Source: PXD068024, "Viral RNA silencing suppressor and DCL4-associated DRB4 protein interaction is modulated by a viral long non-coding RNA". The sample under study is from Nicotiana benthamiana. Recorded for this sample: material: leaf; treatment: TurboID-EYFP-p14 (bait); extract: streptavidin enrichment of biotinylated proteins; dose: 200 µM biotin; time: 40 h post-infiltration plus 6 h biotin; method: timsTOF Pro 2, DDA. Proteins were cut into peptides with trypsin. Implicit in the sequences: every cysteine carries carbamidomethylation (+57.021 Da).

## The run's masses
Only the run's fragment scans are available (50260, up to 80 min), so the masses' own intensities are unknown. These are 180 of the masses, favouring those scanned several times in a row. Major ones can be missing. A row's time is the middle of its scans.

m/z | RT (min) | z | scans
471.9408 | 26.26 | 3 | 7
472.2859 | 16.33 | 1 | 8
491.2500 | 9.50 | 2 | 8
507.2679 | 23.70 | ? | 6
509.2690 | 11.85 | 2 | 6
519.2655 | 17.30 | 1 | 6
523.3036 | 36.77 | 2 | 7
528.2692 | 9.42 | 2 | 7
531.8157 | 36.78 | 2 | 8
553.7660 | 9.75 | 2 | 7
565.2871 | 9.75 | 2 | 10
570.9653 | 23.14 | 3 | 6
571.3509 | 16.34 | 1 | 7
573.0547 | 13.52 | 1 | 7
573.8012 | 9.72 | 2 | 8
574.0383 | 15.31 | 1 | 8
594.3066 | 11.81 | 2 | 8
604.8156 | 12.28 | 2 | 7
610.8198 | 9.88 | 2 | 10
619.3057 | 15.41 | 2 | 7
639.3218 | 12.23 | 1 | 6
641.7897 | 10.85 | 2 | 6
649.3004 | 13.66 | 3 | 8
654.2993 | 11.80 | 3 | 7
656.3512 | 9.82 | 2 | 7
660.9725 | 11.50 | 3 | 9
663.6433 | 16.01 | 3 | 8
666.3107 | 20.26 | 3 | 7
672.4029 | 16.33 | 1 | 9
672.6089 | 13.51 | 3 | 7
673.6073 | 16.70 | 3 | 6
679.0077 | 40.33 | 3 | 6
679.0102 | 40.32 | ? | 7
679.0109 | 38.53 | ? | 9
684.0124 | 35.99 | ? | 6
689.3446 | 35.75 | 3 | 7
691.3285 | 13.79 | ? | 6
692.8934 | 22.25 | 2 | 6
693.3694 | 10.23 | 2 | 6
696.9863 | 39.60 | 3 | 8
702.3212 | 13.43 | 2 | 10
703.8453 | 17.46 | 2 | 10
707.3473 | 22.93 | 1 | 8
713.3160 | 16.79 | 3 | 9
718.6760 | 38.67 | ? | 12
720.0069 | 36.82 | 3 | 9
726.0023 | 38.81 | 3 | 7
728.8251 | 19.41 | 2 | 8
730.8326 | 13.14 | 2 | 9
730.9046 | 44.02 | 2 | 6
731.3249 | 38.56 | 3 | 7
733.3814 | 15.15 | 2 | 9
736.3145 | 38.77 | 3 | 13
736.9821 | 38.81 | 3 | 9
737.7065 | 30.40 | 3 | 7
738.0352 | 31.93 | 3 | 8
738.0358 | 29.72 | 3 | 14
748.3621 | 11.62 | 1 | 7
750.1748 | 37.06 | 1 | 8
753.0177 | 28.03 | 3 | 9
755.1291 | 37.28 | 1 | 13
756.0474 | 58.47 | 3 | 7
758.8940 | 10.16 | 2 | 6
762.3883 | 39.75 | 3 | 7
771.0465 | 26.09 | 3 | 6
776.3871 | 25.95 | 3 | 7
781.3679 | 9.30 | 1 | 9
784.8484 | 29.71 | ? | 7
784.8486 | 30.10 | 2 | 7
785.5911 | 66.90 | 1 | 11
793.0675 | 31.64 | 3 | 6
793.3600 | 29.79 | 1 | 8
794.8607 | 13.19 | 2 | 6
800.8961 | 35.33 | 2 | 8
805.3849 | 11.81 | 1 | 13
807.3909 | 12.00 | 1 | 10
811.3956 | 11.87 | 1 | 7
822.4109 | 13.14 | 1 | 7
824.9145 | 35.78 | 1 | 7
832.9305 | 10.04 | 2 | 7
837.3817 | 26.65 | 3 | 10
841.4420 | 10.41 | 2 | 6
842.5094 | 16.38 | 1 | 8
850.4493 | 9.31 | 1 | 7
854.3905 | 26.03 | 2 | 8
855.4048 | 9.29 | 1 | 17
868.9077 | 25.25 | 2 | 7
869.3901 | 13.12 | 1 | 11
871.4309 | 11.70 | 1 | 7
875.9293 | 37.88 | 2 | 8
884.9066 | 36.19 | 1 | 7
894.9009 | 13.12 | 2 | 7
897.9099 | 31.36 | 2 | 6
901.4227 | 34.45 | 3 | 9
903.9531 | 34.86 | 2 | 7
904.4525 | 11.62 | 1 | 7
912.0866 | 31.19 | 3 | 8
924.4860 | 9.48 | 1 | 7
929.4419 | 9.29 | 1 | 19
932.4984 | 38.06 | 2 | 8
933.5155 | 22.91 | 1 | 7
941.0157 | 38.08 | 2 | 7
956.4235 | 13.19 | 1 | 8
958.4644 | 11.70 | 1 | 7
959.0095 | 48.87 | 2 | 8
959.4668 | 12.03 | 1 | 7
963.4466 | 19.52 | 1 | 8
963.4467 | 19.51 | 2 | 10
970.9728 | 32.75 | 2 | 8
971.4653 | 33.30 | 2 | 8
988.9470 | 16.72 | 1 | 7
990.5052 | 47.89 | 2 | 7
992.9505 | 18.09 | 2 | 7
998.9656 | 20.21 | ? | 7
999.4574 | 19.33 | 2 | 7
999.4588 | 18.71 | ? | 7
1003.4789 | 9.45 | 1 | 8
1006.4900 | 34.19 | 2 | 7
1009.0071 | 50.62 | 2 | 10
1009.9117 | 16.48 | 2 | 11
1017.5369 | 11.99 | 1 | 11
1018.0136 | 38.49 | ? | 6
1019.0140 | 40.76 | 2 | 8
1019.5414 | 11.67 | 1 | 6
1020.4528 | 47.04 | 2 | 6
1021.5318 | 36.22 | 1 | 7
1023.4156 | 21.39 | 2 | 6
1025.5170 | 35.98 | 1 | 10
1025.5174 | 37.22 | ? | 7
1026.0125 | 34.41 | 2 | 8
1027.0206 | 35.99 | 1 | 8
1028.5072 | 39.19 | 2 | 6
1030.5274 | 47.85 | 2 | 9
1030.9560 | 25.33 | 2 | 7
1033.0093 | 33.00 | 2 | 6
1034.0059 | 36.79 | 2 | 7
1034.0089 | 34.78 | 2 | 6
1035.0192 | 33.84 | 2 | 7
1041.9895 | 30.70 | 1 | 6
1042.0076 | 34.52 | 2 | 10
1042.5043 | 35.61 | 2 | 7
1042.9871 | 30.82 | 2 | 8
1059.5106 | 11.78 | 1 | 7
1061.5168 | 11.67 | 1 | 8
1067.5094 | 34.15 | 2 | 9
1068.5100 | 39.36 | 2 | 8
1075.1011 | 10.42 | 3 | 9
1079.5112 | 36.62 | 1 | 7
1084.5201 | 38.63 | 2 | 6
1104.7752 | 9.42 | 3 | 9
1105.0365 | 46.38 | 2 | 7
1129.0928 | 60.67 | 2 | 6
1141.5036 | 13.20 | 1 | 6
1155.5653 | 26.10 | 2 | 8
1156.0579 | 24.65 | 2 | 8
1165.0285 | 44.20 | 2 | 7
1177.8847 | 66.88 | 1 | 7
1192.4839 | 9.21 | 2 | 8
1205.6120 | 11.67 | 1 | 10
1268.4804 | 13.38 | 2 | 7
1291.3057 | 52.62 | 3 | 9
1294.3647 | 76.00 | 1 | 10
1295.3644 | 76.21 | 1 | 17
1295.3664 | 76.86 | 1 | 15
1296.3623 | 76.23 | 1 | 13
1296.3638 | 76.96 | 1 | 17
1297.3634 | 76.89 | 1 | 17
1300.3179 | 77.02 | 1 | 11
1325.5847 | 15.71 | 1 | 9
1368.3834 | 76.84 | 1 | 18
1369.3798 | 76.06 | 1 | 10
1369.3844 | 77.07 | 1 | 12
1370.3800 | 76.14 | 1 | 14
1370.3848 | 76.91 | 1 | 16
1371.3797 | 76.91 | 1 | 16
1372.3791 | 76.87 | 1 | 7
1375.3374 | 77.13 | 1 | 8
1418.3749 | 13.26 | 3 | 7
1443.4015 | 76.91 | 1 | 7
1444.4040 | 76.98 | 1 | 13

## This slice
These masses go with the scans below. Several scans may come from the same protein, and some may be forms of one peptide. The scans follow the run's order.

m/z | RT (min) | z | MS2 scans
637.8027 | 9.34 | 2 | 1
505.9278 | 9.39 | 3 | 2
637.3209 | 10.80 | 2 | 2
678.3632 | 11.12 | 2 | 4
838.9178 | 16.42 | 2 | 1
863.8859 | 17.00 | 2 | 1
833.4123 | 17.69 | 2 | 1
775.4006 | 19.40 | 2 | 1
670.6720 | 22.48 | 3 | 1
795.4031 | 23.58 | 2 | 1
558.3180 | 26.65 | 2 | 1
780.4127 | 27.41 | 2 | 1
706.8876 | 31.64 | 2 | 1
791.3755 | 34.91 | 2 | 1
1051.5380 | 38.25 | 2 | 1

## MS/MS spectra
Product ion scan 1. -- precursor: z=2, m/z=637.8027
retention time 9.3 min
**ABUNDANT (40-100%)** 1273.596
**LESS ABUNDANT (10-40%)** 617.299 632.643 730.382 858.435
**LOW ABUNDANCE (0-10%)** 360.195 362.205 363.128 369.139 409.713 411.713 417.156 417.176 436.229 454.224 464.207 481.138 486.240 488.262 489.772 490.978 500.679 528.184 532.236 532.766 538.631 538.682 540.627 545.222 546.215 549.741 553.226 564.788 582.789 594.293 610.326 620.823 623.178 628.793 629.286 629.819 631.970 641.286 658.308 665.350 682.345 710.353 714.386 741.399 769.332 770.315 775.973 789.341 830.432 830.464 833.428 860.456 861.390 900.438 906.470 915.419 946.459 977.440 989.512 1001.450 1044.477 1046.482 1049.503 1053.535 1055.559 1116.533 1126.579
Annotated peaks: 360.195 (y3+ +QGR), 488.262 (y4+ +Q), 617.299 (y5+ +E), 730.382 (y6+ +L), 858.435 (y7+ +Q), 1116.533 (y9+ +EE), 594.293 (y10++ +A), 417.156 (b4+), 545.222 (b5+ +Q), 658.308 (b6+ +L), 915.419 (b8+ +EQ), 528.184 (b5-NH3+), 641.286 (b6-NH3+), 769.332 (b7-H2O+), 770.315 (b7-NH3+), 628.793 (precursor-H2O++), 629.286 (precursor-NH3++)
Best match: SAEEQLEQQGR 0.99
Protein: Uncharacterized protein LOC107802930 (LOC107802930, A0A1S4AZ99, Nicotiana tabacum)

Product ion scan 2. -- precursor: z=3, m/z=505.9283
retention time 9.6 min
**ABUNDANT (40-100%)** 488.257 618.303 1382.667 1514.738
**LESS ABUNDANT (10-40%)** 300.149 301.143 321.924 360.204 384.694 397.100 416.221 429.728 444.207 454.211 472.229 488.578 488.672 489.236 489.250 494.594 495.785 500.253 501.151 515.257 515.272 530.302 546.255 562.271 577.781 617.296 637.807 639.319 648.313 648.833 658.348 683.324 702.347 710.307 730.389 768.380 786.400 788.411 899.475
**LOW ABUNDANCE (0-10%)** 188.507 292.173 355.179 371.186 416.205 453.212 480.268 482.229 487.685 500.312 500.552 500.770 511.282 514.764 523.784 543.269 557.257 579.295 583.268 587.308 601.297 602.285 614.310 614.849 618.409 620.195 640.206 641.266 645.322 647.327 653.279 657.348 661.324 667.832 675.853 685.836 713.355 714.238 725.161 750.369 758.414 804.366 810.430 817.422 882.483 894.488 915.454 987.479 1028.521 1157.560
Against scan 1, this peptide measures about 241.17 Da heavier. Shared peaks include that scan's y3+, y4+, y5+ and y6+. Shifted by that mass: that scan's b5+ to 786.400 (b7+ here), b6+ to 899.475 (b8+ here).
Annotated peaks: 360.204 (y3+ +QGR), 488.257 (y4+ +Q), 617.296 (y5+ +E), 730.389 (y6+ +L), 429.728 (y7++ +Q), 987.479 (y8+ +E), 637.807 (y11++ +SAE), 658.348 (b6+), 786.400 (b7+ +Q), 899.475 (b8+ +L), 1028.521 (b9+ +E), 514.764 (b9++), 300.149 (y5-H2O++), 713.355 (y6-NH3+), 511.282 (b5-H2O+), 768.380 (b7-H2O+), 384.694 (b7-H2O++), 500.253 (precursor-NH3+++)
Best match: LKSAEEQLEQQGR 0.99
Protein: Uncharacterized protein LOC107802930 (LOC107802930, A0A1S4AZ99, Nicotiana tabacum)

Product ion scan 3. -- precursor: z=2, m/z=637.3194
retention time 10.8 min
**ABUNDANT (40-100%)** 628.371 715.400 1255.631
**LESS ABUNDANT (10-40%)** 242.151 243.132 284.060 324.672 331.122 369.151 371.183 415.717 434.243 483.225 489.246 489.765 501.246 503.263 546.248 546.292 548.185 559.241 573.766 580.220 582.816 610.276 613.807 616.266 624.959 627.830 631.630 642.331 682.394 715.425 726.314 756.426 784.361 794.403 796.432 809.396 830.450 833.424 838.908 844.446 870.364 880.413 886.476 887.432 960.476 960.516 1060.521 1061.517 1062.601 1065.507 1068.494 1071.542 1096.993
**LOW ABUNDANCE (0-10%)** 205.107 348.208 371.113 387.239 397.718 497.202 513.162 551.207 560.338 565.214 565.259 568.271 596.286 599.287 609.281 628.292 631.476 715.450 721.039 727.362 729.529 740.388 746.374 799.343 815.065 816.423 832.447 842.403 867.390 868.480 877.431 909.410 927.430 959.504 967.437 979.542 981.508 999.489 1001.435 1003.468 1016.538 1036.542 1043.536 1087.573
Annotated peaks: 628.371 (y6+), 715.400 (y7+ +S), 844.446 (y8+ +E), 1060.521 (y10+ +TD), 559.241 (b5+), 927.430 (b9+), 909.410 (b9-H2O+), 1061.517 (y10+ isotope)
Best match: VNTDESPAIATR 0.90
Protein: Thioredoxin-like (LOC104211516, A0A1U7V1P2, Nicotiana sylvestris)

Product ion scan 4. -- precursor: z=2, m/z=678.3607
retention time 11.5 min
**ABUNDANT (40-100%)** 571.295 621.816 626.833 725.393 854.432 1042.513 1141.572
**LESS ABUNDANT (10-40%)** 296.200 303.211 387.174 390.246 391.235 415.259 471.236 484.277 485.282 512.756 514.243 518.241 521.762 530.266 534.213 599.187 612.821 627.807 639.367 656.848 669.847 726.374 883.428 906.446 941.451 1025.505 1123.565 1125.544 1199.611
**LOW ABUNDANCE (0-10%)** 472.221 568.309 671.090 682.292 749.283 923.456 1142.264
Annotated peaks: 303.211 (y2+ +KR), 390.246 (y3+ +S), 725.393 (y6+ +STF), 854.432 (y7+ +E), 941.451 (y8+ +S), 471.236 (y8++), 1042.513 (y9+ +T), 521.762 (y9++), 1141.572 (y10+ +V), 571.295 (y10++), 621.816 (y11++ +T), 415.259 (b4+), 923.456 (y8-H2O+), 1025.505 (y9-NH3+), 512.756 (y9-H2O++), 1123.565 (y10-H2O+), 612.821 (y11-H2O++), 296.200 (b3-H2O+), 484.277 (b5-H2O+), 669.847 (precursor-NH3++)
Best match: ITVTSESTFSKR 0.99
Protein: Large ribosomal subunit protein eL22 (LOC104249688, A0A1U7YR78, Nicotiana sylvestris)

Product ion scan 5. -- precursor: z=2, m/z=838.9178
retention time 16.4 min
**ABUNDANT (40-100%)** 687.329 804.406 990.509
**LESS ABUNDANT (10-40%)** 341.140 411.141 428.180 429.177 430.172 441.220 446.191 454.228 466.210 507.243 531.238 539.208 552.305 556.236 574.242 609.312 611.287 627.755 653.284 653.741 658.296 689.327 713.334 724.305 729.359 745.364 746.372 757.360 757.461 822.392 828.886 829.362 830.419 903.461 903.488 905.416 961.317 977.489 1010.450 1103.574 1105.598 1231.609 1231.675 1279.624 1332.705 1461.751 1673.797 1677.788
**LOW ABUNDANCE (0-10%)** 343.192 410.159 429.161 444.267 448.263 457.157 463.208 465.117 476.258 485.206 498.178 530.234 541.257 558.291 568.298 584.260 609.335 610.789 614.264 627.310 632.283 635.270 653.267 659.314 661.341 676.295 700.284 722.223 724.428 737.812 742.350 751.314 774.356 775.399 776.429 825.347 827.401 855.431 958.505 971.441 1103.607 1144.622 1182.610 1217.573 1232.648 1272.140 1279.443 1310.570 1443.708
Annotated peaks: 804.406 (y7+), 903.488 (y8+ +V), 990.509 (y9+ +S), 1103.607 (y10+ +L), 552.305 (y10++), 1231.675 (y11+ +Q), 1332.705 (y12+ +T), 1461.751 (y13+ +E), 446.191 (b4+), 574.242 (b5+ +Q), 687.329 (b6+ +L), 774.356 (b7+ +S), 1217.573 (b11+), 1443.708 (y13-H2O+), 428.180 (b4-H2O+), 429.161 (b4-NH3+), 556.236 (b5-H2O+), 855.431 (b8-H2O+), 746.372 (a7+), 830.419 (precursor-NH3++)
Best match: SQETQLSVSQEELAK 0.99
Protein: Uncharacterized protein LOC107802930 (LOC107802930, A0A1S4AZ99, Nicotiana tabacum)

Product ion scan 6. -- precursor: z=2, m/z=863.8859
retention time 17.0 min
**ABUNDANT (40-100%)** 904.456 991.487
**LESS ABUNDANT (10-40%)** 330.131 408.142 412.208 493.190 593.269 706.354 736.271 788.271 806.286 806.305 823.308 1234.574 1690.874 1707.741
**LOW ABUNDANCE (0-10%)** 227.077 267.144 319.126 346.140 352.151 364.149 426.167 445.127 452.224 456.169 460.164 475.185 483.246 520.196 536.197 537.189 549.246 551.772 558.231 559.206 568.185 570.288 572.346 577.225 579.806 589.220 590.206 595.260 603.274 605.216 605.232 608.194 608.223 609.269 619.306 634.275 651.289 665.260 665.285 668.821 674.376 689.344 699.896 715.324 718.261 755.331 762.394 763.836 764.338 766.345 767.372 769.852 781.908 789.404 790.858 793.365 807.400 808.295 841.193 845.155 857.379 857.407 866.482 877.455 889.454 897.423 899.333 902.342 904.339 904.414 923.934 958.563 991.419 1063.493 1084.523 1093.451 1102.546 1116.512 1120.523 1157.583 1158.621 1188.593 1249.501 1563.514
Annotated peaks: 593.269 (y5+), 706.354 (y6+ +I), 807.400 (y7+ +T), 904.456 (y8+ +P), 991.487 (y9+ +S), 1234.574 (y11+ +DQ), 763.836 (y13++ +YE), 364.149 (b3+ +EAY), 493.190 (b4+ +E), 608.223 (b5+ +D), 736.271 (b6+ +Q), 823.308 (b7+ +S), 1249.501 (b11+), 789.404 (y7-H2O+), 551.772 (y10-NH3++), 609.269 (y11-NH3++), 755.331 (y13-NH3++), 790.858 (y14-NH3++), 346.140 (b3-H2O+), 475.185 (b4-H2O+), 590.206 (b5-H2O+), 718.261 (b6-H2O+), 806.286 (b7-NH3+), 902.342 (b8-H2O+), 408.142 (int(YED)), 460.164 (int(EDQS)), 536.197 (int(YEDQ)), 764.338 (y13++ isotope)
Best match: EAYEDQSPTIDATMR 0.99
Protein: KH domain-containing protein At4g18375 (LOC104213134, A0A1U7VG98, Nicotiana sylvestris)

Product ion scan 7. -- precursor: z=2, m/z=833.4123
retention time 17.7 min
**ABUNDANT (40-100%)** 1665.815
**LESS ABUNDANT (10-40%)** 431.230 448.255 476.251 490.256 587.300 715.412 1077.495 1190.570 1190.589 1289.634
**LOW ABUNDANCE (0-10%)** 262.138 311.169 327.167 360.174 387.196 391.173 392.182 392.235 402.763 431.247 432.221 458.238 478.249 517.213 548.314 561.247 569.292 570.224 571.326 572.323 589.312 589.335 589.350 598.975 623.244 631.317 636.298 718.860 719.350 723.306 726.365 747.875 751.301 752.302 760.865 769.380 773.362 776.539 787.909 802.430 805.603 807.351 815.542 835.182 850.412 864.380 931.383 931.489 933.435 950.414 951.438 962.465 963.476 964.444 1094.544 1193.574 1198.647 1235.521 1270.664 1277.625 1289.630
Annotated peaks: 262.138 (y2+ +DK), 490.256 (y4+ +VE), 587.300 (y5+ +P), 715.412 (y6+ +K), 802.430 (y7+ +S), 962.465 (y8+ +C), 1077.495 (y9+ +D), 1190.570 (y10+ +I), 1289.634 (y11+ +V), 718.860 (y12++ +F), 769.380 (y13++ +T), 476.251 (b5+), 589.335 (b6+ +I), 864.380 (b8+ +DC), 951.438 (b9+ +S), 569.292 (y5-H2O+), 760.865 (y13-NH3++), 458.238 (b5-H2O+), 571.326 (b6-H2O+), 448.255 (a5+), 1665.815 (precursor+)
Best match: GATFVIDCSKPVEDK 0.99
Protein: Large ribosomal subunit protein eL22 (LOC104249688, A0A1U7YR78, Nicotiana sylvestris)

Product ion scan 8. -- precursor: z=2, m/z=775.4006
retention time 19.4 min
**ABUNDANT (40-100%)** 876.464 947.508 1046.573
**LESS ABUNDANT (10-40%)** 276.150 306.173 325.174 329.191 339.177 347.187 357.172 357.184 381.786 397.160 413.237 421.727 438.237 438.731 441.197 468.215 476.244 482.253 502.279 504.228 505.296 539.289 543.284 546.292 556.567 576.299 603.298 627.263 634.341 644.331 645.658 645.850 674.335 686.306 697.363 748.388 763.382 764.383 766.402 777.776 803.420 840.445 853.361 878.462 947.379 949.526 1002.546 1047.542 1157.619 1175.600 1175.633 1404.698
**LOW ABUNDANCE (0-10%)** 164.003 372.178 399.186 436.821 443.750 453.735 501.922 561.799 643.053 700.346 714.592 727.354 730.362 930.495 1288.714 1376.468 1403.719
Annotated peaks: 276.150 (y2+ +EK), 505.296 (y4+ +TK), 634.341 (y5+ +E), 763.382 (y6+ +E), 876.464 (y7+ +L), 438.731 (y7++), 947.508 (y8+ +A), 1046.573 (y9+ +V), 1175.600 (y10+ +E), 1288.714 (y11+ +L), 504.228 (b5+), 603.298 (b6+ +V), 674.335 (b7+ +A), 1157.619 (y10-H2O+), 357.172 (b4-H2O+), 766.402 (precursor-H2O++), 372.178 (int(LEE)), 413.237 (int(LEVA))
Best match: SSSLEVALEETKEK 0.99
Protein: Uncharacterized protein LOC107802930 (LOC107802930, A0A1S4AZ99, Nicotiana tabacum)

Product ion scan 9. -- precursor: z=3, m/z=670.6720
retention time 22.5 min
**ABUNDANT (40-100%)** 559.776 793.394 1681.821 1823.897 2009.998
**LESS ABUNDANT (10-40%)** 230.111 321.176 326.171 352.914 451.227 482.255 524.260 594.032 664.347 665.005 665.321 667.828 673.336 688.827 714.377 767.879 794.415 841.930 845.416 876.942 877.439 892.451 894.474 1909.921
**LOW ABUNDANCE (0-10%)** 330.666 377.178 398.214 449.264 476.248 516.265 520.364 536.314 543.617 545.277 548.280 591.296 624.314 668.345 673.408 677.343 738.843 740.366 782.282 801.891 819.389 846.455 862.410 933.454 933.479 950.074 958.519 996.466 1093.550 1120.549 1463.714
Annotated peaks: 321.176 (y3+ +SSK), 664.347 (y6+ +ELT), 793.394 (y7+ +E), 892.451 (y8+ +V), 482.255 (y9++ +A), 1463.714 (y13+), 767.879 (y14++ +A), 1681.821 (y15+ +F), 876.942 (y16++ +A), 1823.897 (y17+ +A), 476.248 (b5+), 524.260 (b10++), 559.776 (b11++ +A), 845.416 (b16++), 451.227 (b9-NH3++), 665.321 (b13-NH3++), 665.005 (precursor-NH3+++), 2009.998 (precursor+), 230.111 (int(SAA)), 377.178 (int(SAAF))
Best match: VSAAFAEKNEAVEELTSSK 0.99
Protein: Uncharacterized protein LOC107802930 (LOC107802930, A0A1S4AZ99, Nicotiana tabacum)

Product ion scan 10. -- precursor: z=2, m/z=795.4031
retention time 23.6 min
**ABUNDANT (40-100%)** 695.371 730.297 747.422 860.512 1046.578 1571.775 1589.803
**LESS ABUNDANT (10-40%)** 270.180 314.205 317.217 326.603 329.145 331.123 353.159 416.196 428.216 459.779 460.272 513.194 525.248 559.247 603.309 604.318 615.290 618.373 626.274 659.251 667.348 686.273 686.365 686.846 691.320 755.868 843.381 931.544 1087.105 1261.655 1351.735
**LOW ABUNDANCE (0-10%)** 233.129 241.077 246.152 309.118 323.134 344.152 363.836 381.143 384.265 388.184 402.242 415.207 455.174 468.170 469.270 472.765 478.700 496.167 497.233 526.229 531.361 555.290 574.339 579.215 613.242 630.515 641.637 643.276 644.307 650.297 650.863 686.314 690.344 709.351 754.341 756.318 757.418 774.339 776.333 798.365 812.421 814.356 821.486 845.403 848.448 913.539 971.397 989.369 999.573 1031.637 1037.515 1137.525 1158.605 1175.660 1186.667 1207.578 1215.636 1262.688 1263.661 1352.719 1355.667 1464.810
Annotated peaks: 317.217 (y3+ +VAK), 618.373 (y6+ +SLT), 747.422 (y7+ +E), 860.512 (y8+ +L), 931.544 (y9+ +A), 1046.578 (y10+ +D), 1261.655 (y12+ +SQ), 695.371 (y13++ +Q), 329.145 (b3+ +AEQ), 659.251 (b6+ +SQD), 730.297 (b7+ +A), 843.381 (b8+ +L), 913.539 (y9-H2O+), 686.365 (y13-H2O++), 686.846 (y13-NH3++), 526.229 (b5-H2O+), 1589.803 (precursor+), 314.205 (int(LTV)), 331.123 (int(SQD))
Best match: AEQSQDALESLTVAK 0.99
Protein: COP9 signalosome complex subunit 1 (LOC104231192, A0A1U7WYQ4, Nicotiana sylvestris)

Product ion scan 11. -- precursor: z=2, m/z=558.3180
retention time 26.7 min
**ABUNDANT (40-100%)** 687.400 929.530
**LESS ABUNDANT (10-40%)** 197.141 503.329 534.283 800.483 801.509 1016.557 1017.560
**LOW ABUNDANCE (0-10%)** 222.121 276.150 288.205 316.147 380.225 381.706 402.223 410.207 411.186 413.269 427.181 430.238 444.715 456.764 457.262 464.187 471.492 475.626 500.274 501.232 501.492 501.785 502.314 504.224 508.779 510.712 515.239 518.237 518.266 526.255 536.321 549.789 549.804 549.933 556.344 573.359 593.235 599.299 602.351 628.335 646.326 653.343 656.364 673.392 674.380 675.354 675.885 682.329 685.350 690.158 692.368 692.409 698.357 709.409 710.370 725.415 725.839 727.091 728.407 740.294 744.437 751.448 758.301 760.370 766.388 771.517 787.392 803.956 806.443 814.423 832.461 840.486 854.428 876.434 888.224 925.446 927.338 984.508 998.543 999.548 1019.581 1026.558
Annotated peaks: 276.150 (y2+ +EK), 502.314 (y4+ +IL), 573.359 (y5+ +A), 687.400 (y6+ +N), 800.483 (y7+ +L), 929.530 (y8+ +E), 1016.557 (y9+ +S), 508.779 (y9++), 316.147 (b3+ +VSE), 840.486 (b8+), 556.344 (y5-NH3+), 456.764 (y8-NH3++), 998.543 (y9-H2O+), 999.548 (y9-NH3+), 500.274 (y9-NH3++), 526.255 (b5-NH3+), 710.370 (b7-NH3+), 549.804 (precursor-NH3++)
Best match: VSELNAILEK 0.99
Protein: Uncharacterized protein LOC107802930 (LOC107802930, A0A1S4AZ99, Nicotiana tabacum)

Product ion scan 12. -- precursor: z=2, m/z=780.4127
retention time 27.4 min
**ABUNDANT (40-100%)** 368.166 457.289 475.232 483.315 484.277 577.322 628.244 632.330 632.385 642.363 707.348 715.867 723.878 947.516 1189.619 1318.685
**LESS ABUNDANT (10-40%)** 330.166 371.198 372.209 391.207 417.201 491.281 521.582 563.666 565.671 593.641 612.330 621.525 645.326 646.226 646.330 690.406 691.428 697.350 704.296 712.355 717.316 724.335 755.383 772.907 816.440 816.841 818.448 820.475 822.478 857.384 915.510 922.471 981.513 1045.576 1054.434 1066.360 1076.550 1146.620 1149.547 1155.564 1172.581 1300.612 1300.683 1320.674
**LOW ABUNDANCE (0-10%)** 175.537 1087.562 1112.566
Annotated peaks: 577.322 (y5+), 690.406 (y6+ +I), 818.448 (y7+ +Q), 947.516 (y8+ +E), 1076.550 (y9+ +E), 1189.619 (y10+ +L), 1318.685 (y11+ +E), 723.878 (y12++ +Q), 371.198 (b3+ +IQE), 484.277 (b4+ +L), 372.209 (y3-NH3+), 1300.683 (y11-H2O+)
Best match: IQELEEQISTLEK 0.99
Protein: Uncharacterized protein LOC107802930 (LOC107802930, A0A1S4AZ99, Nicotiana tabacum)

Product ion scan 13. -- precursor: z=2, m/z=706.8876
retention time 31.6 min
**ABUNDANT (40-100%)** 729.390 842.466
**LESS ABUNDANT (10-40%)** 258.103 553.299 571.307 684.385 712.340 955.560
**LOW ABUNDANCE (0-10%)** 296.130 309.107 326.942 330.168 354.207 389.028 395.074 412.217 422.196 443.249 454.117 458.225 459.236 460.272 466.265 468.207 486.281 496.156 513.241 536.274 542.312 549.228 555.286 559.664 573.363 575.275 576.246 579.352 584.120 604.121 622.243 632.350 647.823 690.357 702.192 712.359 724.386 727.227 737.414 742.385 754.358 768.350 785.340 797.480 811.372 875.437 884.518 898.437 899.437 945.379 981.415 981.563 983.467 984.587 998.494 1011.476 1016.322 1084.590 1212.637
Annotated peaks: 729.390 (y7+), 842.466 (y8+ +I), 955.560 (y9+ +I), 542.312 (y10++ +Q), 1212.637 (y11+ +E), 330.168 (b3+ +SLE), 458.225 (b4+ +Q), 571.307 (b5+ +I), 684.385 (b6+ +I), 712.359 (y7-NH3+), 553.299 (b5-H2O+)
Best match: SLEQIIPGVETAR 0.90
Protein: Neuroblastoma-amplified protein (NAG, B2Z6N3, Nicotiana benthamiana)

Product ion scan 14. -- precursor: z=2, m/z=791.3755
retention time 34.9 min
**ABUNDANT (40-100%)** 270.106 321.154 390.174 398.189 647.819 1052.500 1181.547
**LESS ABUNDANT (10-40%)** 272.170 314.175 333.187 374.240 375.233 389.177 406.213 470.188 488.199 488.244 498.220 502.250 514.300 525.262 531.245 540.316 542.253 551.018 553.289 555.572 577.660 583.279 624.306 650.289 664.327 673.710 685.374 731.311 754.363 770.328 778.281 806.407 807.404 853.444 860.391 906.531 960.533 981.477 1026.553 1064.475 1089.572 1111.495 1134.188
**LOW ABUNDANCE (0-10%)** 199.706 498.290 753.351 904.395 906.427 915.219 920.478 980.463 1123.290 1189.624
Annotated peaks: 406.213 (y3+ +QMK), 553.289 (y4+ +F), 624.306 (y5+ +A), 753.351 (y6+ +E), 981.477 (y8+ +EV), 1052.500 (y9+ +A), 1181.547 (y10+ +E), 647.819 (y11++ +L), 270.106 (b3-H2O+), 583.279 (b6-H2O+)
Best match: ASELEAEVEAFQMK 0.99
Protein: Uncharacterized protein LOC107802930 (LOC107802930, A0A1S4AZ99, Nicotiana tabacum)

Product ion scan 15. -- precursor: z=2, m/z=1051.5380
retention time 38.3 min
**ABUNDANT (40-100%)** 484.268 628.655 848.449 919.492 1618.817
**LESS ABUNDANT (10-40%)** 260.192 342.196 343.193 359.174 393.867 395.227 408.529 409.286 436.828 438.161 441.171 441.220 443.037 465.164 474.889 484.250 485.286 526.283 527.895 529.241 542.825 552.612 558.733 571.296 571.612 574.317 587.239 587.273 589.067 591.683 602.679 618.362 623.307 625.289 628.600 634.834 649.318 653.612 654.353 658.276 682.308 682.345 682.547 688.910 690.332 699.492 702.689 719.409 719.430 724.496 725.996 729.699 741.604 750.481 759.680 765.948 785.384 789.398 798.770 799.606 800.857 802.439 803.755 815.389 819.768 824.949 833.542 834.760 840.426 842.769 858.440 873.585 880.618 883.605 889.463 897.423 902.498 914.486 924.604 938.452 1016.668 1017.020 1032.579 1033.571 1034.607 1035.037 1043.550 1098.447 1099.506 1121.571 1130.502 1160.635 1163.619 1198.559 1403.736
Annotated peaks: 260.192 (y2+ +LK), 618.362 (y5+ +NML), 719.409 (y6+ +T), 848.449 (y7+ +E), 919.492 (y8+ +A), 1032.579 (y9+ +L), 1160.635 (y10+ +Q), 1618.817 (y14+), 484.268 (b5+), 914.486 (y16-NH3++), 682.345 (b7-H2O+)
Best match: AADILSENQQLAETNMLLK 0.90
Protein: Uncharacterized protein LOC107802930 (LOC107802930, A0A1S4AZ99, Nicotiana tabacum)

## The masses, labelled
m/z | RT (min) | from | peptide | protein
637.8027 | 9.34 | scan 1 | SAEEQLEQQGR | Uncharacterized protein LOC107802930 (A0A1S4AZ99)
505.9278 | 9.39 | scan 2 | LKSAEEQLEQQGR | Uncharacterized protein LOC107802930 (A0A1S4AZ99)
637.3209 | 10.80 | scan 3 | VNTDESPAIATR | Thioredoxin-like (A0A1U7V1P2)
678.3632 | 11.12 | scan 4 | ITVTSESTFSKR | Large ribosomal subunit protein eL22 (A0A1U7YR78)
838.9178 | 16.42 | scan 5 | SQETQLSVSQEELAK | Uncharacterized protein LOC107802930 (A0A1S4AZ99)
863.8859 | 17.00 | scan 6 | EAYEDQSPTIDATMR | KH domain-containing protein At4g18375 (A0A1U7VG98)
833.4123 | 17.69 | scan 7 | GATFVIDCSKPVEDK | Large ribosomal subunit protein eL22 (A0A1U7YR78)
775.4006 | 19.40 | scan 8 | SSSLEVALEETKEK | Uncharacterized protein LOC107802930 (A0A1S4AZ99)
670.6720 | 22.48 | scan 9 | VSAAFAEKNEAVEELTSSK | Uncharacterized protein LOC107802930 (A0A1S4AZ99)
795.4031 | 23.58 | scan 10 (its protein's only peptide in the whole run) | AEQSQDALESLTVAK | COP9 signalosome complex subunit 1 (A0A1U7WYQ4) (rests on one peptide)
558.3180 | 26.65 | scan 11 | VSELNAILEK | Uncharacterized protein LOC107802930 (A0A1S4AZ99)
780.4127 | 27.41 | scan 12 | IQELEEQISTLEK | Uncharacterized protein LOC107802930 (A0A1S4AZ99)
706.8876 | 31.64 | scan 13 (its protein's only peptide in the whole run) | SLEQIIPGVETAR | NAG (rests on one peptide)
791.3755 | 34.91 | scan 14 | ASELEAEVEAFQMK | Uncharacterized protein LOC107802930 (A0A1S4AZ99)
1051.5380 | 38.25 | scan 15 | AADILSENQQLAETNMLLK | Uncharacterized protein LOC107802930 (A0A1S4AZ99)

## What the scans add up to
- Scans 1, 2, 5, 8, 9, 11, 12, 14 and 15: 9 peptides of Uncharacterized protein LOC107802930 (LOC107802930, A0A1S4AZ99, Nicotiana tabacum). These scans cover residues 383-397, 542-551, 647-659, 675-702, 773-785, 889-907 and 1071-1089 of its 1315 residues.
- Scans 4 and 7: 2 peptides of Large ribosomal subunit protein eL22 (LOC104249688, A0A1U7YR78, Nicotiana sylvestris). These scans cover residues 16-30 and 67-78 of its 125 residues.